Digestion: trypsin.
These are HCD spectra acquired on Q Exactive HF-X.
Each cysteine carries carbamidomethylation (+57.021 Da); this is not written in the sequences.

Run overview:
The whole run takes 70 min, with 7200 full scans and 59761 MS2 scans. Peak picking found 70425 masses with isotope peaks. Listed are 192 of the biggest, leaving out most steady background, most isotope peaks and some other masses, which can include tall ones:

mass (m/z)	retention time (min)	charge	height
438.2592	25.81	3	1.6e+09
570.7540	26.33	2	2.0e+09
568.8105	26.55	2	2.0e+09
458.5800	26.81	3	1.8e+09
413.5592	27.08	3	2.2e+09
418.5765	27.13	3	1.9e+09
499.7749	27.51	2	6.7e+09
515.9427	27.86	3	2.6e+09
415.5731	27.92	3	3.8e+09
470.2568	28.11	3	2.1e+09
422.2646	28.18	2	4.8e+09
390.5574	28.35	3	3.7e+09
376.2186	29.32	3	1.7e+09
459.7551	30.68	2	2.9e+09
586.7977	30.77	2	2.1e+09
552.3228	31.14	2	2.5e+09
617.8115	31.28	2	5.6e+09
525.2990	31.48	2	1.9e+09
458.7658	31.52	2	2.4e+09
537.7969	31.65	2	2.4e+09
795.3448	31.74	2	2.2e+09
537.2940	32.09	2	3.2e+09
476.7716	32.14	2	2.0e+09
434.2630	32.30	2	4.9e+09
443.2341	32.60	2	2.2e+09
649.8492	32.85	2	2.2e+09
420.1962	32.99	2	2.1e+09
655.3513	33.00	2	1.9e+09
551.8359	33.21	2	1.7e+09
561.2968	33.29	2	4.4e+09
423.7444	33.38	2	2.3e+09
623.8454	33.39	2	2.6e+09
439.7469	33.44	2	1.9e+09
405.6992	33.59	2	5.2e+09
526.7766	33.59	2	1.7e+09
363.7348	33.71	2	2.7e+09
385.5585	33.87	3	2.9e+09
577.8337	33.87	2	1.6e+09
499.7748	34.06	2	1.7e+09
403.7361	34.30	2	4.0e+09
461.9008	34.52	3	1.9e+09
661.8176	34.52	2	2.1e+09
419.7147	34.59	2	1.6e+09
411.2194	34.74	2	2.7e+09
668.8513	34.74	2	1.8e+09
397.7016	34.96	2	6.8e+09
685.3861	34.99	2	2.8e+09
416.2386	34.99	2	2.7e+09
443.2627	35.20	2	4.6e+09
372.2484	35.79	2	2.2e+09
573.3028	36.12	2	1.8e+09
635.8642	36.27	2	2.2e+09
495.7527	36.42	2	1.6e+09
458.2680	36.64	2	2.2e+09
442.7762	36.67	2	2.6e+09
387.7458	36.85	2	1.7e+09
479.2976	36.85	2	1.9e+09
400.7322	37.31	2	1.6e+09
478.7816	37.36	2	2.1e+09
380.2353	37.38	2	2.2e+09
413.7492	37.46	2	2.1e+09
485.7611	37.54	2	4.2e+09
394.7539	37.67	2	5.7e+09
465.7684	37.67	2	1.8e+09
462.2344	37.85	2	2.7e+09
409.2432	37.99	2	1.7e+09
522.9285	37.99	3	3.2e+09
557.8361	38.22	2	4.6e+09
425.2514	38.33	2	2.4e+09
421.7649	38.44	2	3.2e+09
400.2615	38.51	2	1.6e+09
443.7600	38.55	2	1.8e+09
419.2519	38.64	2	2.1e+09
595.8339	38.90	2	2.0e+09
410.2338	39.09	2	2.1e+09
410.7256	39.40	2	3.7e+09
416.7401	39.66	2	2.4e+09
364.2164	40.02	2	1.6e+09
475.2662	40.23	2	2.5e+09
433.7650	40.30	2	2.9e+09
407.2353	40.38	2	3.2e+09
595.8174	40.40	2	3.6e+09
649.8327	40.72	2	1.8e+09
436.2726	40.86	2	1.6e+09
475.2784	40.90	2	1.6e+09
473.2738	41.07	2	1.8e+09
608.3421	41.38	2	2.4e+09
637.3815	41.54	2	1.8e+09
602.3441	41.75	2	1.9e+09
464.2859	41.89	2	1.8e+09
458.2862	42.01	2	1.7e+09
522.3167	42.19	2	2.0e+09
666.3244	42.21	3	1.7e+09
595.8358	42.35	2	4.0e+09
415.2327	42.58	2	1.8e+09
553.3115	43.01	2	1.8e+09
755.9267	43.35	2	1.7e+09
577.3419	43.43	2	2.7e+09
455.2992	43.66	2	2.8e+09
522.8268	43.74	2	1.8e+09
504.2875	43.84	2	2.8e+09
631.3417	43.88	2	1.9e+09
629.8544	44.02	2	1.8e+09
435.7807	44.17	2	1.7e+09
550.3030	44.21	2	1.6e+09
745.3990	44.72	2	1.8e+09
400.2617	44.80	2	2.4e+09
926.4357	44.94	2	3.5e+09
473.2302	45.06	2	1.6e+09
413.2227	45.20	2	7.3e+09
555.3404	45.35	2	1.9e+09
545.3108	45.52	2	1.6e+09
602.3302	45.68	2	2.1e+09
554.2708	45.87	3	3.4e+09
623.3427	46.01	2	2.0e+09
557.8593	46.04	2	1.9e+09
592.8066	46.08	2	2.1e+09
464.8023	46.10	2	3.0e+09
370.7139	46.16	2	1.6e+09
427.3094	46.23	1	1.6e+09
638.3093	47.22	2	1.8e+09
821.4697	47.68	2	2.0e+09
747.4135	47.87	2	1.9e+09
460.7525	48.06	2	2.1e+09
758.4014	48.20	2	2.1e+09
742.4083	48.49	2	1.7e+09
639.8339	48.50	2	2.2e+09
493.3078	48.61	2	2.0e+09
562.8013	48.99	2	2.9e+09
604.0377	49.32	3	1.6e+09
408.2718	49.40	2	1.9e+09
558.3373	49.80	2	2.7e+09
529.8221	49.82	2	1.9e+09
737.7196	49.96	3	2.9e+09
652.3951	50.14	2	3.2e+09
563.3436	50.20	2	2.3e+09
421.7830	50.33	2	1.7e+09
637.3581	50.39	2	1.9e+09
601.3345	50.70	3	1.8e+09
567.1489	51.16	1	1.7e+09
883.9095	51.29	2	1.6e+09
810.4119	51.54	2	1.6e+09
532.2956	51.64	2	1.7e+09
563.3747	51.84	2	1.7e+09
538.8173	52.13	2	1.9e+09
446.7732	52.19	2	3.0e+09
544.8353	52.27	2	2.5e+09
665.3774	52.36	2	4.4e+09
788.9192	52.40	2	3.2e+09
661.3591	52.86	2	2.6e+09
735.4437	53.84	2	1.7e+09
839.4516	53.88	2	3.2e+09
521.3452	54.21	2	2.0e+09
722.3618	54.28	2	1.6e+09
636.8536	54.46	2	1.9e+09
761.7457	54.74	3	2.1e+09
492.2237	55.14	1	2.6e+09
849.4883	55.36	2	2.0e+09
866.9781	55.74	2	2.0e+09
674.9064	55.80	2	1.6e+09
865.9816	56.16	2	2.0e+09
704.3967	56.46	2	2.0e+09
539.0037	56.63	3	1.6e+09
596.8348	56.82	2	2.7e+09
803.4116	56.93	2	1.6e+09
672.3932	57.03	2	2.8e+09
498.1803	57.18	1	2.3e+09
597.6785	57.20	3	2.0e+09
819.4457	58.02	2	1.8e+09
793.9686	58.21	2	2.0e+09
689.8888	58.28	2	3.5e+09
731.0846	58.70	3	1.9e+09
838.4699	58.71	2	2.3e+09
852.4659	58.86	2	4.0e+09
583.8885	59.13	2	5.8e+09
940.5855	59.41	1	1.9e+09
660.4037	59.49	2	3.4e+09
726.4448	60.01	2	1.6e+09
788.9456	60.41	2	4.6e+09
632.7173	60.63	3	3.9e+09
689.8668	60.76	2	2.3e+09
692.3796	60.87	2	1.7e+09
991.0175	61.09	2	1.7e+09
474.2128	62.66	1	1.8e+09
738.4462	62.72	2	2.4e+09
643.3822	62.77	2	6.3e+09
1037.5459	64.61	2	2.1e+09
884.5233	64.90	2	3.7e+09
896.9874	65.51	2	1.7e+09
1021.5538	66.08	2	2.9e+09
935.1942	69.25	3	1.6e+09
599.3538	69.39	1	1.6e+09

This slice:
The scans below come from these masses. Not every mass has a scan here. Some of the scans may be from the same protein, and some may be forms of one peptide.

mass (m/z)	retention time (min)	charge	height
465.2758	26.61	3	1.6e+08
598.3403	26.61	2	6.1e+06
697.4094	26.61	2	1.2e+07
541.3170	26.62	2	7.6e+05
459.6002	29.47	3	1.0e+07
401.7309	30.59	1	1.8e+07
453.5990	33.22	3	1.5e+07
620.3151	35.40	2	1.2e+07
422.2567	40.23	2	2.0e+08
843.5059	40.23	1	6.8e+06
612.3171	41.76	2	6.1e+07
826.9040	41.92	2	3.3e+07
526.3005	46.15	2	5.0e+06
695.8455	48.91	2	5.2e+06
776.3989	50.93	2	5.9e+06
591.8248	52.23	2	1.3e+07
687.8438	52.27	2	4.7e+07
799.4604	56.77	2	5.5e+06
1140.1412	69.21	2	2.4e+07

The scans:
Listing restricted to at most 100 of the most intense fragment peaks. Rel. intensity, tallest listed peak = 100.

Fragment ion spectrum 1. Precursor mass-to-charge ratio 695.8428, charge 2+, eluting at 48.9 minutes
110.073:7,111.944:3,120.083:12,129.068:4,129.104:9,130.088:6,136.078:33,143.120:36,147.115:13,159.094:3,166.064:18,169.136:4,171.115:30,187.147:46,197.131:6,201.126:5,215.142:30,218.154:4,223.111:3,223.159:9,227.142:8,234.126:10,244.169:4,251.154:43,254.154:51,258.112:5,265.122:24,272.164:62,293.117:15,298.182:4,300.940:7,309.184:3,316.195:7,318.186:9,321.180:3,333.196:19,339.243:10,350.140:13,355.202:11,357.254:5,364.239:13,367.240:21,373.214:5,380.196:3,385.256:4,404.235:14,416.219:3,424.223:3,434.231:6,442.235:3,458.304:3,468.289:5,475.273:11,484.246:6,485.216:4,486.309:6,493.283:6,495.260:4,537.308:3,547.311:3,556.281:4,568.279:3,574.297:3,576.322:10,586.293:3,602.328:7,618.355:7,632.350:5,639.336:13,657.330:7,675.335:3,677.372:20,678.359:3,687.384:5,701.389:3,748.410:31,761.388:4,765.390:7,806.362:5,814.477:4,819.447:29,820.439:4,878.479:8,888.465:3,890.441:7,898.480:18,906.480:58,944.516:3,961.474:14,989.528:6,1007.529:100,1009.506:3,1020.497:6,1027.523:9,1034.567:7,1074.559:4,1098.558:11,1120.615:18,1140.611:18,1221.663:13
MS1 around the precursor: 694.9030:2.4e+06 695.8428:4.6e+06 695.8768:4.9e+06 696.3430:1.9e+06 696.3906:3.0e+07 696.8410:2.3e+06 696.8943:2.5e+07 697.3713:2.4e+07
Putative peptide: YEGYLM(+15.99)ALSEAK, fairly high, 90%
Protein: Catabolite control protein A (ccpA, A0A1D2KYW2)
Fragment assignments: {"y1-H2O": 129.104, "y1-NH3": 130.088, "imm(Y)": 136.078, "y1": 147.115, "y2-NH3": 201.126, "y2": 218.154, "a2": 265.122, "b2": 293.117, "b3": 350.140, "y4-H2O": 416.219, "y4": 434.231, "y5": 547.311, "y6": 618.355, "y7-CH4SO": 701.389, "y7": 765.390, "y8-CH4SO": 814.477, "y8": 878.479, "y10-CH4SO": 1034.567, "y10": 1098.558}
Another precursor seems to contribute: GITITSAATTAAWK [z=2] - b2 171.115, b3 272.164, y2 333.196, y3 404.235, y4 475.273, y5 576.322, y6 677.372, y7 748.410, y8 819.447, y9 906.480, y10 1007.529, y11 1120.615, y12 1221.663

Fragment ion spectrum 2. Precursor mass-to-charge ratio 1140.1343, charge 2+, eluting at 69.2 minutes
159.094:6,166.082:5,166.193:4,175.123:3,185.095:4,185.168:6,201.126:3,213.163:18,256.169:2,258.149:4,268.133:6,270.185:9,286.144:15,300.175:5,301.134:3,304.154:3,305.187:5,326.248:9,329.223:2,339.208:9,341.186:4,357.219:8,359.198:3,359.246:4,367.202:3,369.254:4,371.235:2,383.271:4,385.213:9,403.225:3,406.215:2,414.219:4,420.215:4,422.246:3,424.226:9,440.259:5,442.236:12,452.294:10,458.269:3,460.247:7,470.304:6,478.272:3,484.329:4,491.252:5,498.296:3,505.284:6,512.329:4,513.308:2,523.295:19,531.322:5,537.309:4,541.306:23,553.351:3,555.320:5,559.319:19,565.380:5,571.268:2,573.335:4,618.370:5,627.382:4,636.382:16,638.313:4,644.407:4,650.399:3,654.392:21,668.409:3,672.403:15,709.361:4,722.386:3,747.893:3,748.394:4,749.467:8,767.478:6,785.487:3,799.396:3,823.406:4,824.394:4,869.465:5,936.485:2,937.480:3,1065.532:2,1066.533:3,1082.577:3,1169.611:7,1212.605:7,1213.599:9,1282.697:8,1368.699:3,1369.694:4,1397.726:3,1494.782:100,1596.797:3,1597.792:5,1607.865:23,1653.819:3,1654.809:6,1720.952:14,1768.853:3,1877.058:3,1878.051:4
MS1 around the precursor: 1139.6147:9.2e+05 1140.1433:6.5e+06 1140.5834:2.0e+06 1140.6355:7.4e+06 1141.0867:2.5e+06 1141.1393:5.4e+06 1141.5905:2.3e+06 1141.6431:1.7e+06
Putative peptide: TTTVGVIIPDISNVFYAELAR, high, 99%
Protein: Catabolite control protein A (ccpA, A0A1D2KYW2)
Fragment assignments: {"y1": 175.123, "b2-H2O": 185.095, "int VI-CO": 185.168, "int TV": 201.126, "int VI": 213.163, "int VGV": 256.169, "int TVG": 258.149, "int GVI": 270.185, "b3-H2O": 286.144, "b3": 304.154, "int VII": 326.248, "int TVGV": 357.219, "int TTVG": 359.198, "y3": 359.246, "int VGVI": 369.254, "int GVII": 383.271, "b4-H2O": 385.213, "b4": 403.225, "b5-H2O": 442.236, "b5": 460.247, "a6": 531.322, "b6-H2O": 541.306, "b6": 559.319, "a7": 644.407, "b7-H2O": 654.392, "b7": 672.403, "y6": 722.386, "y13(2+)": 747.893, "y13(2+)+i": 748.394, "b8-H2O": 767.478, "b8": 785.487, "y7": 869.465, "y9": 1082.577, "y10": 1169.611, "y11": 1282.697, "y12": 1397.726, "y13": 1494.782, "y14": 1607.865, "y15": 1720.952, "y17": 1877.058, "y17+i": 1878.051}

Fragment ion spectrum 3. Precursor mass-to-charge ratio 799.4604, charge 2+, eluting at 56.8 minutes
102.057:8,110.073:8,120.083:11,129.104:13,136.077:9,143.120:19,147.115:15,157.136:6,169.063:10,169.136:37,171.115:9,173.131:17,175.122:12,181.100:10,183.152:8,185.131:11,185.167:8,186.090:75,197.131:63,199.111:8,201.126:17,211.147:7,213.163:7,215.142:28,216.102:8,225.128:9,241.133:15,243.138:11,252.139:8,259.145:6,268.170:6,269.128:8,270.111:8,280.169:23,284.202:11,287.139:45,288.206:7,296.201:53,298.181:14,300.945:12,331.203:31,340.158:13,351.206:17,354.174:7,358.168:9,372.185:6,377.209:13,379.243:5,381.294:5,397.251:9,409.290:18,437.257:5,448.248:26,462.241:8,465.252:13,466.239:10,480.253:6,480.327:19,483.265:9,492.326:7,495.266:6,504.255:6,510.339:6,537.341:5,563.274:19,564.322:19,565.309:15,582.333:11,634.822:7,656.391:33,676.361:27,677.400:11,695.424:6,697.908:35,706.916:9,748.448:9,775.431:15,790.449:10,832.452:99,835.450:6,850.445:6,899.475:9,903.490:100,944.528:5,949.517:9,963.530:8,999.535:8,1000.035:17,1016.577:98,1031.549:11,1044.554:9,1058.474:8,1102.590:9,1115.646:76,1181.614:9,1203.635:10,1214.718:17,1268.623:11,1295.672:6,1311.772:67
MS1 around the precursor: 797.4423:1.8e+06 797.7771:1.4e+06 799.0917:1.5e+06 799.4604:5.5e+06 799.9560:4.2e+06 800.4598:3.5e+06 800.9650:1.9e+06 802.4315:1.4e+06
Putative peptide: ANTPVVLAGVLDATEK, fairly high, 90%
Protein: Catabolite control protein A (ccpA, A0A1D2KYW2)
Fragment assignments: {"imm(E)": 102.057, "y1-H2O": 129.104, "y1": 147.115, "int LA-CO": 157.136, "b2-NH3": 169.063, "int PV-CO": 169.136, "int TP-CO": 171.115, "int TP-H2O": 181.100, "int LA": 185.131, "int VL-CO": 185.167, "b2": 186.090, "int PV": 197.131, "int TP": 199.111, "int VL": 213.163, "int NT": 216.102, "a3": 259.145, "b3-H2O": 269.128, "b3-NH3": 270.111, "int TPV-H2O": 280.169, "int VLA": 284.202, "b3": 287.139, "int PVV": 296.201, "int TPV": 298.181, "y3": 377.209, "int TPVV": 397.251, "int PVVL": 409.290, "y4": 448.248, "b5-H2O": 465.252, "b5-NH3": 466.239, "int PVVLA": 480.327, "b5": 483.265, "y5": 563.274, "b6-H2O": 564.322, "b6-NH3": 565.309, "b6": 582.333, "y13(2+)": 656.391, "y6": 676.361, "b7": 695.424, "y14-H2O(2+)": 697.908, "y14(2+)": 706.916, "b8-H2O": 748.448, "y7": 775.431, "parent-H2O(2+)": 790.449, "y8": 832.452, "y9": 903.490, "y10": 1016.577, "y11": 1115.646, "y12": 1214.718, "y13": 1311.772}

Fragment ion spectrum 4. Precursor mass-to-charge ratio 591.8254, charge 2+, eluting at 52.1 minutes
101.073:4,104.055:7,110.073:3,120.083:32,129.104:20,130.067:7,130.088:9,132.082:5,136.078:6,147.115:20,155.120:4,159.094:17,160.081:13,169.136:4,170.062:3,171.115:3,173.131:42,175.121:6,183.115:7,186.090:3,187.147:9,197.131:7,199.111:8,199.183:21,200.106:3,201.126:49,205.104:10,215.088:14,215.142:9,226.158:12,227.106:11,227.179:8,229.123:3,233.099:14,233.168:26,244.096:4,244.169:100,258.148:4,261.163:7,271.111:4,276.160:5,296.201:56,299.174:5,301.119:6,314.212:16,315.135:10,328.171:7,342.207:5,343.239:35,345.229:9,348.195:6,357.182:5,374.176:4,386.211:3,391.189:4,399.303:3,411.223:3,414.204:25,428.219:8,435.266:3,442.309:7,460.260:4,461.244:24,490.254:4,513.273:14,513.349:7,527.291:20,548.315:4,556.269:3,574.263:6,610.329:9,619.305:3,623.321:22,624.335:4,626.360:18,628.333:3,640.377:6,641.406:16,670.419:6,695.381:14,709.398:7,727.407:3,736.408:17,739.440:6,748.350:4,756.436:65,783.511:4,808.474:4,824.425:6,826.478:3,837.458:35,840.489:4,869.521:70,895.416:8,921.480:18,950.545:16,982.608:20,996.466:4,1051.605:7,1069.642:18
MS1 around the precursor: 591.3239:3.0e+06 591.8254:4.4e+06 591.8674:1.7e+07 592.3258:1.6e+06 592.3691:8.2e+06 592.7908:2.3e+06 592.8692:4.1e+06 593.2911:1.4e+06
Putative peptide: MTITIYDVAR, fairly high, 90%
Protein: Catabolite control protein A (ccpA, A0A1D2KYW2)
Fragment assignments: {"imm(M)": 104.055, "imm(Y)": 136.078, "y1": 175.121, "a2": 205.104, "b2-H2O": 215.088, "b2": 233.099, "b3-H2O": 328.171, "y3": 345.229, "y4": 460.260, "y5": 623.321, "y6": 736.408, "y7": 837.458, "y8": 950.545}
Another precursor seems to contribute: LSILDQAVVPK [z=2] - y1 147.115, b2 201.126, y2 244.169, b3 314.212, y3 343.239, y4 442.309, y5 513.349, y6 641.406, y7 756.436, b8 840.489, y8 869.521, y9 982.608, y10 1069.642

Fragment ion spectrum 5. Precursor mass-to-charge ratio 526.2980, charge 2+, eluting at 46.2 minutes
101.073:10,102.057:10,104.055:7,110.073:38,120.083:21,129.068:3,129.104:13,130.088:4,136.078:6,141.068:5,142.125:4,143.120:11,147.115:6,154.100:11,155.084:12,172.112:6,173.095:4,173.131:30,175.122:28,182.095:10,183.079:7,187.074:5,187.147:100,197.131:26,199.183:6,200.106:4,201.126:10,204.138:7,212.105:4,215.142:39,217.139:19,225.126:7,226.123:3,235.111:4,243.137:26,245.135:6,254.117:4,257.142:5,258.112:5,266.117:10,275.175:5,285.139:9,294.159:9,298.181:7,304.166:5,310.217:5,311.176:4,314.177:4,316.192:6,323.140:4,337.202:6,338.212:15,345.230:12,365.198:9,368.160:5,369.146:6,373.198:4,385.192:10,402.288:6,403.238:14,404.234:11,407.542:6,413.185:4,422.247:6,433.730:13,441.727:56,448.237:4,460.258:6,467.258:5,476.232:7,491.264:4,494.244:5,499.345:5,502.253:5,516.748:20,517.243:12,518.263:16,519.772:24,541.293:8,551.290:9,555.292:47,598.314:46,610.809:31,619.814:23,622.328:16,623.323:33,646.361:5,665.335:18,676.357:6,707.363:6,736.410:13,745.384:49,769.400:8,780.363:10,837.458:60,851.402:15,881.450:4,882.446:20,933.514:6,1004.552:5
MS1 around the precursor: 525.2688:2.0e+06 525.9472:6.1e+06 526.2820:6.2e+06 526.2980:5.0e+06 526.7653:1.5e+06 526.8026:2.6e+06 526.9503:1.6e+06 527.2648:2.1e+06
Against scan 4, the neutral mass is about 131.05 Da lighter. The peaks in common include that scan's y1, y3, y4, y5, y6 and y7.
Putative peptide: TITIYDVAR, fairly high, 90%
Protein: Catabolite control protein A (ccpA, A0A1D2KYW2)
Fragment assignments: {"imm(Y)": 136.078, "y1": 175.122, "a2": 187.147, "b2-H2O": 197.131, "b2": 215.142, "b3-H2O": 298.181, "b3": 316.192, "y3": 345.230, "y4": 460.258, "y8-NH3(2+)": 467.258, "y5": 623.323, "y6": 736.410, "y7": 837.458, "y8-NH3": 933.514}
Another precursor seems to contribute: EGPFAEFAGK [z=2] - y1 147.115, b2 187.074, y2 204.138, y3 275.175, y4 422.247, y5 551.290, y6 622.328, y7 769.400

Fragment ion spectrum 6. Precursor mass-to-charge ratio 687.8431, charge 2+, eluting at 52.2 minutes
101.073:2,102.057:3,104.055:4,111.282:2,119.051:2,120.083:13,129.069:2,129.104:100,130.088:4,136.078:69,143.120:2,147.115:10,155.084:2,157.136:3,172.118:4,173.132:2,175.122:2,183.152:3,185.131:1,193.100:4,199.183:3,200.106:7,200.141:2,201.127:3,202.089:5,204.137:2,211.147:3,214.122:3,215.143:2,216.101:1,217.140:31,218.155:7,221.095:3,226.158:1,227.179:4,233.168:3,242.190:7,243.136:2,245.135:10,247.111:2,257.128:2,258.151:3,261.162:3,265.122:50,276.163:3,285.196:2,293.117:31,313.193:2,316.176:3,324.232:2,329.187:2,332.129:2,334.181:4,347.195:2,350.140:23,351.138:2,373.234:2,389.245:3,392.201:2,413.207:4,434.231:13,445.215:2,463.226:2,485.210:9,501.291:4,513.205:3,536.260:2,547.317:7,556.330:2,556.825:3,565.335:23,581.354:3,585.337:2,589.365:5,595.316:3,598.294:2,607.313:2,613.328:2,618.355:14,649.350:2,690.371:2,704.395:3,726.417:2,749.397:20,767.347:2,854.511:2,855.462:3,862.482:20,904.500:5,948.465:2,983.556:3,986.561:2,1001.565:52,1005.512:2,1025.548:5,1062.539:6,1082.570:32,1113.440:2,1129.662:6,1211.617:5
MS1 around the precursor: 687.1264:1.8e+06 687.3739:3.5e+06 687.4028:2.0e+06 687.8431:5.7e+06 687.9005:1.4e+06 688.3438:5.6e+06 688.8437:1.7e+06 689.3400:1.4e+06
Against scan 1, the neutral mass is about 16.00 Da lighter. Shared peaks include scan 1's b2, b3, y1, y2, y4, y5 and y6. Moved by the same mass: that scan's y7 to 749.397, y8 to 862.482, y10 to 1082.570.
Putative peptide: YEGYLMALSEAK, high, 99%
Protein: Catabolite control protein A (ccpA, A0A1D2KYW2)
Fragment assignments: {"imm(E)": 102.057, "imm(M)": 104.055, "y1-H2O": 129.104, "y1-NH3": 130.088, "imm(Y)": 136.078, "y1": 147.115, "int AL-CO": 157.136, "int AL": 185.131, "int GY-CO": 193.100, "y2-H2O": 200.141, "y2-NH3": 201.127, "int LM-CO": 217.140, "y2": 218.155, "int GY": 221.095, "int LM": 245.135, "a2": 265.122, "b2": 293.117, "int LMA": 316.176, "y3-H2O": 329.187, "b3-H2O": 332.129, "int GYL": 334.181, "y3": 347.195, "b3": 350.140, "y4": 434.231, "int EGYL": 463.226, "a4": 485.210, "b4": 513.205, "y5": 547.317, "y6": 618.355, "y7": 749.397, "y8": 862.482, "y9": 1025.548, "y10": 1082.570, "y11": 1211.617}
Another precursor seems to contribute: GAAIGDSLANIMNK [z=2] - b2 129.069, b3 200.106, y2 261.162, b4 313.193, y3 392.201, y6 690.371, y9 1005.512, y10 1062.539

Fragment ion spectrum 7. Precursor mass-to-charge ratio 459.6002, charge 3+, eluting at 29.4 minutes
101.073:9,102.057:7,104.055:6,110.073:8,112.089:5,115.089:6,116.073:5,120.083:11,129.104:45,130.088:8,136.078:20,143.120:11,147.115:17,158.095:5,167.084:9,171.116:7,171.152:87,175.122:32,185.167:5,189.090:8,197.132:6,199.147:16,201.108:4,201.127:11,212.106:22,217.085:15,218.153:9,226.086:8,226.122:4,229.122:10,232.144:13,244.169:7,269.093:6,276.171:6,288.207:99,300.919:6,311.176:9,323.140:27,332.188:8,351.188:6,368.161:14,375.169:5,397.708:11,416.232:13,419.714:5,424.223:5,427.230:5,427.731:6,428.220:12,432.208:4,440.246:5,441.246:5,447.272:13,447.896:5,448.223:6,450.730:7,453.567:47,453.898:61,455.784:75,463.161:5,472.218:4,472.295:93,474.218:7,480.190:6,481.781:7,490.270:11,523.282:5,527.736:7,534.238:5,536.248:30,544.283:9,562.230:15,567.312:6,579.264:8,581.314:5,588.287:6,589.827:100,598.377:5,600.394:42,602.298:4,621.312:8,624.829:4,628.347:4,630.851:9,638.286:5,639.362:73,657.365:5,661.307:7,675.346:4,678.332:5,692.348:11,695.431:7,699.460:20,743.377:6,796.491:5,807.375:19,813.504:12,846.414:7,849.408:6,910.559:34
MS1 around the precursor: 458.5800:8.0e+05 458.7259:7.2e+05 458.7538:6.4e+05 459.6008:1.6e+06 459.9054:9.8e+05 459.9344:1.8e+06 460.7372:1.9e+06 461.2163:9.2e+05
Putative peptide: VVNGN(-17.03)PNVKPVTR, very low, 35%; VVN(-17.03)GNPNVKPVTR, very low, 35%
Protein: Catabolite control protein A (ccpA, A0A1D2KYW2), if the peptide is right
Fragment assignments for the first candidate: {"imm(R-NH3)": 112.089, "y1-NH3": 158.095, "a2": 171.152, "y1": 175.122, "int PV": 197.132, "b2": 199.147, "int VT": 201.127, "int PN": 212.106, "int NGN(-17.03)": 269.093, "y2": 276.171, "int PNV": 311.176, "int VNGN(-17.03)": 368.161, "y8-NH3(2+)": 447.272, "y8(2+)": 455.784, "y4": 472.295, "y11-NH3(2+)": 581.314, "y11(2+)": 589.827, "y5": 600.394, "y12-NH3(2+)": 630.851, "y12(2+)": 639.362, "b7-NH3": 661.307, "b7": 678.332, "y6": 699.460, "y7": 813.504, "y8": 910.559}

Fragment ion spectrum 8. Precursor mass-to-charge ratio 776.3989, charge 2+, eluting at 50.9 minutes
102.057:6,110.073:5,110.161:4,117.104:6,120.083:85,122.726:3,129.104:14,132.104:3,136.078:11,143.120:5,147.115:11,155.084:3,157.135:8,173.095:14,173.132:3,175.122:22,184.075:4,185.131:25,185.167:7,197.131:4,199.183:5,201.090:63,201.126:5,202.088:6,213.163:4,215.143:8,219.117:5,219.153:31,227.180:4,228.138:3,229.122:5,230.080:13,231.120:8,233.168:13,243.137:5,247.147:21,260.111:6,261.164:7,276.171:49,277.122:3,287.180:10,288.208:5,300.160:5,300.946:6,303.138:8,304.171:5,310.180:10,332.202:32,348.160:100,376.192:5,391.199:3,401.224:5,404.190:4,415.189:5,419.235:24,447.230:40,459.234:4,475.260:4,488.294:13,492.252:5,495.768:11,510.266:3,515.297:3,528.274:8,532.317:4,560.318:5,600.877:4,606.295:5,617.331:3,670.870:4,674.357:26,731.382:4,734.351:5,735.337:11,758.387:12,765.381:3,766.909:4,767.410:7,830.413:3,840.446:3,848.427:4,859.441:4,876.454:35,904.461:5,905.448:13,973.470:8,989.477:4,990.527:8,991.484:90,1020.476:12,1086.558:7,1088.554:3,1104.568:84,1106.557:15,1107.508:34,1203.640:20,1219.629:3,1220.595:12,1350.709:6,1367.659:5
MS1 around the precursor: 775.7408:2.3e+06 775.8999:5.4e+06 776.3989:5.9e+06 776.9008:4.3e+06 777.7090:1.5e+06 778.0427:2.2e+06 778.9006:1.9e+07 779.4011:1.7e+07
Putative peptide: IAFLSDGIENTN(+0.98)TR, high, 99%
Protein: Catabolite control protein A (ccpA, A0A1D2KYW2)
Fragment assignments: {"imm(E)": 102.057, "imm(F)": 120.083, "a2": 157.135, "y1": 175.122, "b2": 185.131, "y2": 276.171, "int GIE": 300.160, "b3": 332.202, "y3": 391.199, "int DGIE": 415.189, "int AFLS": 419.235, "y4": 492.252, "b5": 532.317, "y5": 606.295, "y6": 735.337, "y7-H2O": 830.413, "y7": 848.427, "y8": 905.448, "y9": 1020.476, "y10": 1107.508, "y11": 1220.595, "y12": 1367.659}
Another precursor seems to contribute: AEFVIDTTGEALER [z=2] - b2 201.090, b3 348.160, b4 447.230, y4 488.294, b5 560.318, y5 617.331, y6 674.357, y8 876.454, y9 991.484, y10 1104.568, y11 1203.640, y12 1350.709

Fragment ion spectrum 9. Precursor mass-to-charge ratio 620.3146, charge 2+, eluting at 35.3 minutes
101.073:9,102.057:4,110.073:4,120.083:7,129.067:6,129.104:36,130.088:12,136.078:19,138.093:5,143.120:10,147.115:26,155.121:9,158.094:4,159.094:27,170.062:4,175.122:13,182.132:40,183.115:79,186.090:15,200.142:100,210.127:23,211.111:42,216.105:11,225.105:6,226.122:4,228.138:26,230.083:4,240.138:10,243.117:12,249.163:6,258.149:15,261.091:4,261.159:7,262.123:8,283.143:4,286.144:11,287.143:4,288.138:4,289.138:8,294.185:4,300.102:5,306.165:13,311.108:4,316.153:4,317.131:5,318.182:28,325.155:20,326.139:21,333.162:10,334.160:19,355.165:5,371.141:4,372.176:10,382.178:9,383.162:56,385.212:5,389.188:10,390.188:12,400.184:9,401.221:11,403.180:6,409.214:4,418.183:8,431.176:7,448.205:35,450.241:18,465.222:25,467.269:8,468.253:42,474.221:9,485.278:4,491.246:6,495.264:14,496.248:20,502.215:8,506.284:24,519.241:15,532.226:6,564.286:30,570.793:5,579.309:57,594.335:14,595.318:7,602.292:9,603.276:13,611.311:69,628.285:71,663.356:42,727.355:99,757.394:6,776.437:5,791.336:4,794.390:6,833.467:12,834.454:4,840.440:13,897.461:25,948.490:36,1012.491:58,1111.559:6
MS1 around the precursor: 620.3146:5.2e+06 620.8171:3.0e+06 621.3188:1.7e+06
Putative peptide: QVDGIVYM(+15.99)GNK, high, 99%
Protein: Catabolite control protein A (ccpA, A0A1D2KYW2)
Fragment assignments: {"a1": 101.073, "y1-H2O": 129.104, "y1-NH3": 130.088, "imm(Y)": 136.078, "y1": 147.115, "a2": 200.142, "b2-H2O": 210.127, "b2-NH3": 211.111, "b2": 228.138, "y2": 261.159, "int DGI": 286.144, "int YM(+15.99)": 311.108, "y3": 318.182, "b3-H2O": 325.155, "b3-NH3": 326.139, "b4-H2O": 382.178, "b4-NH3": 383.162, "int VDGI": 385.212, "b4": 400.184, "y4-CH4SO": 401.221, "y4": 465.222, "b5-H2O": 495.264, "b5-NH3": 496.248, "y5-CH4SO": 564.286, "b6-H2O": 594.335, "b6-NH3": 595.318, "parent-H2O(2+)": 611.311, "y5": 628.285, "y6-CH4SO": 663.356, "y6": 727.355, "b7-H2O": 757.394, "y7-CH4SO": 776.437, "y8-CH4SO": 833.467, "y7": 840.440, "y8": 897.461, "y9-CH4SO": 948.490, "y9": 1012.491, "y10": 1111.559}

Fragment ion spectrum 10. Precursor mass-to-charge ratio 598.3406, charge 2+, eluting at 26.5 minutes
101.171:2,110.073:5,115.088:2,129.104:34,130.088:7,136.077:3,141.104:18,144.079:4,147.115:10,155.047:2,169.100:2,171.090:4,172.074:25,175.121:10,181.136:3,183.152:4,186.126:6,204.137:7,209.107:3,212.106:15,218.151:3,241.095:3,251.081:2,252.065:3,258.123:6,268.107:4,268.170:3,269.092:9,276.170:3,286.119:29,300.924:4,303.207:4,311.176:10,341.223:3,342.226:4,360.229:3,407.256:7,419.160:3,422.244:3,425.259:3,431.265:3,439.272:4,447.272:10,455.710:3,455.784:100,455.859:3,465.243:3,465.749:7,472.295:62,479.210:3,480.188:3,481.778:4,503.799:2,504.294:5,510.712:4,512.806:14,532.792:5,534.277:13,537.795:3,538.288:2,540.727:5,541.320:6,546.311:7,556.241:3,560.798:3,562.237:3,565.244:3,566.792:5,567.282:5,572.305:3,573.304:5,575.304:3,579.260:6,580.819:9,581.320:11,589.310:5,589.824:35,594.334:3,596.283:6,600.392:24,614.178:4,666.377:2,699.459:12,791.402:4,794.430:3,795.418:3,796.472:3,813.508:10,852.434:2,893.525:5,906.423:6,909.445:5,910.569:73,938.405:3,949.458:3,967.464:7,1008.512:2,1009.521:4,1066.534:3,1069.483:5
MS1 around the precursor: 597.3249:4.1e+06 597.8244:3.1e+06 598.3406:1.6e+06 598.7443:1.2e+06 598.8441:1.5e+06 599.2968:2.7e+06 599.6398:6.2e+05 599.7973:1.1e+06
Putative peptide: NGNPNVKPVTR, high, 99%
Protein: Catabolite control protein A (ccpA, A0A1D2KYW2)
Fragment assignments: {"a2": 144.079, "b2-NH3": 155.047, "b2": 172.074, "y1": 175.121, "int NP": 212.106, "a3": 258.123, "b3-H2O": 268.107, "b3-NH3": 269.092, "y2": 276.170, "b3": 286.119, "int PNV": 311.176, "y7(2+)": 407.256, "int PNVK": 439.272, "y8-NH3(2+)": 447.272, "y8(2+)": 455.784, "y4": 472.295, "b5-H2O": 479.210, "b5-NH3": 480.188, "y9-H2O(2+)": 503.799, "y9-NH3(2+)": 504.294, "y9(2+)": 512.806, "y10(2+)": 541.320, "b6-NH3": 579.260, "parent-NH3(2+)": 589.824, "b6": 596.283, "y5": 600.392, "y6": 699.459, "y7-NH3": 796.472, "y7": 813.508, "y8-NH3": 893.525}

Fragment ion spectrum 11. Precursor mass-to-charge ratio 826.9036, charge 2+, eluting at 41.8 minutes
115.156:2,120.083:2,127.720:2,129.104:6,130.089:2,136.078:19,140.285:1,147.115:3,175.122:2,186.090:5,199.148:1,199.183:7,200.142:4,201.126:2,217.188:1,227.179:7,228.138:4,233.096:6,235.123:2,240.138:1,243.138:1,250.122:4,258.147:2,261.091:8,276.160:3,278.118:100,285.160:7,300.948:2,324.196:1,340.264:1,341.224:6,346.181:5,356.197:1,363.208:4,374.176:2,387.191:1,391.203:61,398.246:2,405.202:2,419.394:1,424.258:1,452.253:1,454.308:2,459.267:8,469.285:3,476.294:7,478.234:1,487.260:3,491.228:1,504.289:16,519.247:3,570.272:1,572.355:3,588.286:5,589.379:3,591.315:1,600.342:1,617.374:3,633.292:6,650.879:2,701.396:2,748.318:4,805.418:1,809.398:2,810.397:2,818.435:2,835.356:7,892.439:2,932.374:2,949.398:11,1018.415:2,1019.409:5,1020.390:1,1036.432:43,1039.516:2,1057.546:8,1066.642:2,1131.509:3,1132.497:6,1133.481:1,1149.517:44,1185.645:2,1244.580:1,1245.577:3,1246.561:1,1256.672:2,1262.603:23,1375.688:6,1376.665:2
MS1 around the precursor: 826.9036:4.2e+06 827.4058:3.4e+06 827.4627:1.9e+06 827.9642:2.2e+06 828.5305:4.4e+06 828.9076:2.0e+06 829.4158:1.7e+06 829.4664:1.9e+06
Putative peptide: YNIILSNSDNNEEK, high, 99%
Protein: Catabolite control protein A (ccpA, A0A1D2KYW2)
Fragment assignments: {"y1-H2O": 129.104, "y1-NH3": 130.089, "imm(Y)": 136.078, "y1": 147.115, "int II-CO": 199.183, "int NI-CO": 200.142, "int LS": 201.126, "int II": 227.179, "int NI": 228.138, "a2": 250.122, "y2-H2O": 258.147, "b2-NH3": 261.091, "y2": 276.160, "b2": 278.118, "int IIL": 340.264, "int NII": 341.224, "a3": 363.208, "b3-NH3": 374.176, "y3-H2O": 387.191, "b3": 391.203, "y3": 405.202, "int NIIL": 454.308, "a4": 476.294, "b4-NH3": 487.260, "b4": 504.289, "y4": 519.247, "a5": 589.379, "b5-NH3": 600.342, "b5": 617.374, "y5": 633.292, "y6": 748.318, "y7": 835.356, "y8-NH3": 932.374, "y8": 949.398, "y9-H2O": 1018.415, "y9-NH3": 1019.409, "y9": 1036.432, "y10-H2O": 1131.509, "y10-NH3": 1132.497, "y10": 1149.517, "y11-NH3": 1245.577, "y11": 1262.603, "y12": 1375.688}

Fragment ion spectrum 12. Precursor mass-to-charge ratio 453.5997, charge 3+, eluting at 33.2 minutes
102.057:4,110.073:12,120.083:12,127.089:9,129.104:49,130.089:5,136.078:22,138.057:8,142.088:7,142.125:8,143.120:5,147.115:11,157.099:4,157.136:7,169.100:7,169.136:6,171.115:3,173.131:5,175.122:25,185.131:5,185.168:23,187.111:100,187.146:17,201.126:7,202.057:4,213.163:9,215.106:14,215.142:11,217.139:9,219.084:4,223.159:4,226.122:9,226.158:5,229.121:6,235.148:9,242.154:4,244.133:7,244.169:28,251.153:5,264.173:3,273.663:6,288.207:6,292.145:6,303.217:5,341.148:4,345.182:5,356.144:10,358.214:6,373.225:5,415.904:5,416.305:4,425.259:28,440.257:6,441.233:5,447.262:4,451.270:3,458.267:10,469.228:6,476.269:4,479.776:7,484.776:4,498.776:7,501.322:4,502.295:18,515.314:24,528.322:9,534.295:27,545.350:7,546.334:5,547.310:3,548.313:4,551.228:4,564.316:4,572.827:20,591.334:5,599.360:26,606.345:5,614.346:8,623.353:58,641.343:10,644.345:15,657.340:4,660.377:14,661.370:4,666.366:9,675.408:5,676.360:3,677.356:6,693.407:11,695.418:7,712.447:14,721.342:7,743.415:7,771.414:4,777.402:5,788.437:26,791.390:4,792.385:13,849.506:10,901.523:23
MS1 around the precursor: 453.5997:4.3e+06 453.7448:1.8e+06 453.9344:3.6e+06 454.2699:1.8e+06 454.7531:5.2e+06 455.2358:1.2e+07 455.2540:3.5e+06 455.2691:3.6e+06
Putative peptide: ITDKLQDELKR, high, 99%
Protein: Catabolite control protein A (ccpA, A0A1D2KYW2)
Fragment assignments: {"imm(E)": 102.057, "y1": 175.122, "a2": 187.146, "b2": 215.142, "y4-H2O(2+)": 264.173, "y2": 303.217, "int TDK": 345.182, "y10(3+)": 415.904, "y3": 416.305, "b4-H2O": 440.257, "y7(2+)": 451.270, "b4": 458.267, "y8(2+)": 515.314, "y4-NH3": 528.322, "y4": 545.350, "y9-NH3(2+)": 564.316, "y9(2+)": 572.827, "y10-H2O(2+)": 614.346, "y10(2+)": 623.353, "y5": 660.377, "y6-NH3": 771.414, "y6": 788.437, "y7": 901.523}

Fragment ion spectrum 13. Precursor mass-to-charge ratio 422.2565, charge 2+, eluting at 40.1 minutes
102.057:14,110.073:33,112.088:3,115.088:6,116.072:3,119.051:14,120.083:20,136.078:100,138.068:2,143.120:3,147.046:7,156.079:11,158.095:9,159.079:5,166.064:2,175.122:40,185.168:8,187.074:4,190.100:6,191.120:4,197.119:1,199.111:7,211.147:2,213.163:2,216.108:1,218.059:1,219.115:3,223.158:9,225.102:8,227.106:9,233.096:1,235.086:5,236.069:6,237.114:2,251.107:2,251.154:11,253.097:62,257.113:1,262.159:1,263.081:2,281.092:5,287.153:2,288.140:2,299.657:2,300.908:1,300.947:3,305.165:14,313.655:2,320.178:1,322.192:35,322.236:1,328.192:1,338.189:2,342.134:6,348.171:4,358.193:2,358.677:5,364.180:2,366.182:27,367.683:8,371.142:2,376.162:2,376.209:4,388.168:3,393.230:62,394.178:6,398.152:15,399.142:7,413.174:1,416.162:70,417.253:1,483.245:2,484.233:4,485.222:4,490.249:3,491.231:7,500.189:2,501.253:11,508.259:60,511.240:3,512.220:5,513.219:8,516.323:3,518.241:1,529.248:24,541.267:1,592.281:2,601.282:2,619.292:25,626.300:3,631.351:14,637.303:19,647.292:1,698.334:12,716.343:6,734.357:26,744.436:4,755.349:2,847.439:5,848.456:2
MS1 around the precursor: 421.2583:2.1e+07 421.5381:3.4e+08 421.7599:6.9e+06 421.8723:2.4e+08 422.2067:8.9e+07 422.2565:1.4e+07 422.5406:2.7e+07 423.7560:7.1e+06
Putative peptide: VLDVIER, fairly high, 90%
Protein: Catabolite control protein A (ccpA, A0A1D2KYW2)
Fragment assignments: {"imm(E)": 102.057, "imm(R-NH3)": 112.088, "y1-NH3": 158.095, "y1": 175.122, "a2": 185.168, "b2": 213.163, "b3": 328.192, "y3": 417.253, "y4": 516.323, "y5": 631.351, "y6": 744.436}
Another precursor seems to contribute: YDHLPEDAFR [z=3] - y2 322.192, y3 393.230, b3 416.162, y4 508.259, b4 529.248, b5 626.300, y5 637.303, y6 734.357, b6 755.349, y7 847.439

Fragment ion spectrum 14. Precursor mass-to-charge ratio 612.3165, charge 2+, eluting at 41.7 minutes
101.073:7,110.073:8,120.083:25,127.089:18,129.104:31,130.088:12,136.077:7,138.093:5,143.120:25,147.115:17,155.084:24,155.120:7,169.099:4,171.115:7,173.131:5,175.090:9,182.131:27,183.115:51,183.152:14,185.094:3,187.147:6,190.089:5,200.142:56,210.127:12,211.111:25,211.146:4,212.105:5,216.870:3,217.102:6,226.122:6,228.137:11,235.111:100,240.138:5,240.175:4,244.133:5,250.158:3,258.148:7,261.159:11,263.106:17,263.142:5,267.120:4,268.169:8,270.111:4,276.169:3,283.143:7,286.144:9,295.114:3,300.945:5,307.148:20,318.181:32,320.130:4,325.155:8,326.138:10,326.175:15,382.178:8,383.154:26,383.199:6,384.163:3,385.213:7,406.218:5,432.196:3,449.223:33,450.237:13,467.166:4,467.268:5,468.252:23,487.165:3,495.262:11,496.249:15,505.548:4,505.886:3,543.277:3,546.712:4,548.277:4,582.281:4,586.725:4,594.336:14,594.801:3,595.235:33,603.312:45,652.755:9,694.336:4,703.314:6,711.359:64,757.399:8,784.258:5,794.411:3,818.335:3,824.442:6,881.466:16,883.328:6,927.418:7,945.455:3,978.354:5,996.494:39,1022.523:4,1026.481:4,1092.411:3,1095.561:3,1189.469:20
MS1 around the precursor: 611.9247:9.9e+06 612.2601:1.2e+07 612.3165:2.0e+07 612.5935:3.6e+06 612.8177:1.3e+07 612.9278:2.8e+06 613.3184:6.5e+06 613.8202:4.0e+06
Compared with scan 9, this peptide measures about 16.00 Da lighter. Recurring here: scan 9's b2, y1, y2 and y3. Shifted by that mass: that scan's y4 to 449.223, y6 to 711.359, y7 to 824.442, y8 to 881.466, y9 to 996.494.
Putative peptide: QVDGIVYMGNK, high, 99%
Protein: Catabolite control protein A (ccpA, A0A1D2KYW2)
Fragment assignments: {"a1": 101.073, "y1-H2O": 129.104, "y1-NH3": 130.088, "imm(Y)": 136.077, "int GI-CO": 143.120, "y1": 147.115, "int GI": 171.115, "a2": 200.142, "b2-H2O": 210.127, "b2-NH3": 211.111, "b2": 228.137, "y2-NH3": 244.133, "y2": 261.159, "int VY": 263.142, "int YM-CO": 267.120, "int DGI": 286.144, "int YM": 295.114, "y3": 318.181, "b3-H2O": 325.155, "b3-NH3": 326.138, "b4-H2O": 382.178, "int VDGI": 385.213, "y4-NH3": 432.196, "y4": 449.223, "b5-H2O": 495.262, "b5-NH3": 496.249, "b6-H2O": 594.336, "parent-H2O(2+)": 603.312, "y6-NH3": 694.336, "y6": 711.359, "b7-H2O": 757.399, "y7": 824.442, "y8": 881.466, "b9-H2O": 945.455, "y9": 996.494, "y10": 1095.561}

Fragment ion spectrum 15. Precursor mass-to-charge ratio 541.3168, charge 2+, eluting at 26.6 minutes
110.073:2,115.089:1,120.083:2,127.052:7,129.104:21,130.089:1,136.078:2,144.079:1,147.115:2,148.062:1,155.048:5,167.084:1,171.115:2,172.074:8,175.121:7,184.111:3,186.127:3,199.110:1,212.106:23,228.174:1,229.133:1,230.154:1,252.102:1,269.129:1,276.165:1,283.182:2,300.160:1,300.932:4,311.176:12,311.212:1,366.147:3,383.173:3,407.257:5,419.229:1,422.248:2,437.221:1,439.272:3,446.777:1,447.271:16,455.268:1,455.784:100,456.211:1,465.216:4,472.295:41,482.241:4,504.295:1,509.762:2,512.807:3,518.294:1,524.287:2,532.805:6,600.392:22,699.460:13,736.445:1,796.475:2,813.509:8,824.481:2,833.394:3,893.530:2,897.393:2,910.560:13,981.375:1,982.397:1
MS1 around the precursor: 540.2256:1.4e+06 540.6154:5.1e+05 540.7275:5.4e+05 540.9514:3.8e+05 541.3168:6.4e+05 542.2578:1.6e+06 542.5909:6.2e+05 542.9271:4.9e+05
Relative to scan 10, this peptide measures about 114.05 Da lighter. The two peak together, so the shorter may have broken off the longer in the ion source. Shared peaks include scan 10's y1, y4, y5, y6, y7, y7(2+), y8(2+) and y9(2+). Moved by the same mass: that scan's b3 to 172.074 (b2 here), b6 to 482.241 (b5 here).
Putative peptide: GNPNVKPVTR, high, 99%
Protein: Catabolite control protein A (ccpA, A0A1D2KYW2)
Fragment assignments: {"a2": 144.079, "b2-NH3": 155.048, "b2": 172.074, "y1": 175.121, "int NP-CO": 184.111, "int NP": 212.106, "int VK": 228.174, "b3-NH3": 252.102, "b3": 269.129, "int PNV": 311.176, "b4-NH3": 366.147, "b4": 383.173, "y7(2+)": 407.257, "int PNVK": 439.272, "y8-H2O(2+)": 446.777, "y8-NH3(2+)": 447.271, "y4-NH3": 455.268, "y8(2+)": 455.784, "b5-NH3": 465.216, "y4": 472.295, "b5": 482.241, "y9-NH3(2+)": 504.295, "y9(2+)": 512.807, "parent-NH3(2+)": 532.805, "y5": 600.392, "y6": 699.460, "y7-NH3": 796.475, "y7": 813.509, "y8-NH3": 893.530, "y8": 910.560}

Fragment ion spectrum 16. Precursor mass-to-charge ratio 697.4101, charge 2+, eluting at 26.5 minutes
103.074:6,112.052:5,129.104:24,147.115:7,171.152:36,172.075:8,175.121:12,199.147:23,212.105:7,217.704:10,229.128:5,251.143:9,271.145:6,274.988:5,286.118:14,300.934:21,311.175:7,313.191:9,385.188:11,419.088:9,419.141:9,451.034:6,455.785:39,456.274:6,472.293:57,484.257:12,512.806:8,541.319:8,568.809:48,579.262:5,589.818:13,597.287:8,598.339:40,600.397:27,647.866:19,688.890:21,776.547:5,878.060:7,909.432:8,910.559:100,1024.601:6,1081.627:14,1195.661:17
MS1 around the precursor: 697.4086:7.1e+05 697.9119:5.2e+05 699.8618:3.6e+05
Compared with scan 10, the neutral mass is about 198.14 Da heavier. The two peak together, so the shorter may have broken off the longer in the ion source. Recurring here: that scan's y1, y4, y5, y8(2+), y9(2+) and y10(2+). Shifted by that mass: scan 10's b3 to 484.257 (b5 here).
Putative peptide: VVNGNPNVKPVTR, high, 99%
Protein: Catabolite control protein A (ccpA, A0A1D2KYW2)
Fragment assignments: {"a2": 171.152, "int NG": 172.075, "y1": 175.121, "b2": 199.147, "int NP": 212.105, "int VNG": 271.145, "int NGN": 286.118, "int PNV": 311.175, "b3": 313.191, "int VNGN": 385.188, "y8(2+)": 455.785, "y4": 472.293, "b5": 484.257, "y9(2+)": 512.806, "y10(2+)": 541.319, "y11-NH3(2+)": 589.818, "y11(2+)": 598.339, "y5": 600.397, "y12(2+)": 647.866, "parent-NH3(2+)": 688.890, "y8": 910.559, "y9": 1024.601, "y10": 1081.627, "y11": 1195.661}

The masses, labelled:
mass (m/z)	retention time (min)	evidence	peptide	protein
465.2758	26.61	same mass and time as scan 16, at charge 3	VVNGNPNVKPVTR	ccpA
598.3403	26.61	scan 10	NGNPNVKPVTR	ccpA
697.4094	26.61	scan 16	VVNGNPNVKPVTR	ccpA
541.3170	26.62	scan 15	GNPNVKPVTR	ccpA
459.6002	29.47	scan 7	VVNGN(-17.03)PNVKPVTR (only a guess)	ccpA, if the peptide is right
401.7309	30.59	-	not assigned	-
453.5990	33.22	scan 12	ITDKLQDELKR	ccpA
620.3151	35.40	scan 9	QVDGIVYM(+15.99)GNK	ccpA
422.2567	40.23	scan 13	VLDVIER	ccpA
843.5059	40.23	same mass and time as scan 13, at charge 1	VLDVIER	ccpA
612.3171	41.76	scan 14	QVDGIVYMGNK	ccpA
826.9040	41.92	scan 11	YNIILSNSDNNEEK	ccpA
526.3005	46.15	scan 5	TITIYDVAR	ccpA
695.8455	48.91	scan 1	YEGYLM(+15.99)ALSEAK	ccpA
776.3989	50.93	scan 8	IAFLSDGIENTN(+0.98)TR	ccpA
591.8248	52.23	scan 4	MTITIYDVAR	ccpA
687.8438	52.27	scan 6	YEGYLMALSEAK	ccpA
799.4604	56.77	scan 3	ANTPVVLAGVLDATEK	ccpA
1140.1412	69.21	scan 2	TTTVGVIIPDISNVFYAELAR	ccpA

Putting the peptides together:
- Scans 1, 2, 3, 4, 5, 6, 8, 9, 10, 11, 12, 13, 14, 15 and 16: 13 peptides of Catabolite control protein A (ccpA, A0A1D2KYW2). These scans cover residues 1-10, 22-34, 37-43, 60-80, 91-104, 116-153, 180-193 and 196-207 of its 332 residues. Scan 7 may belong here too.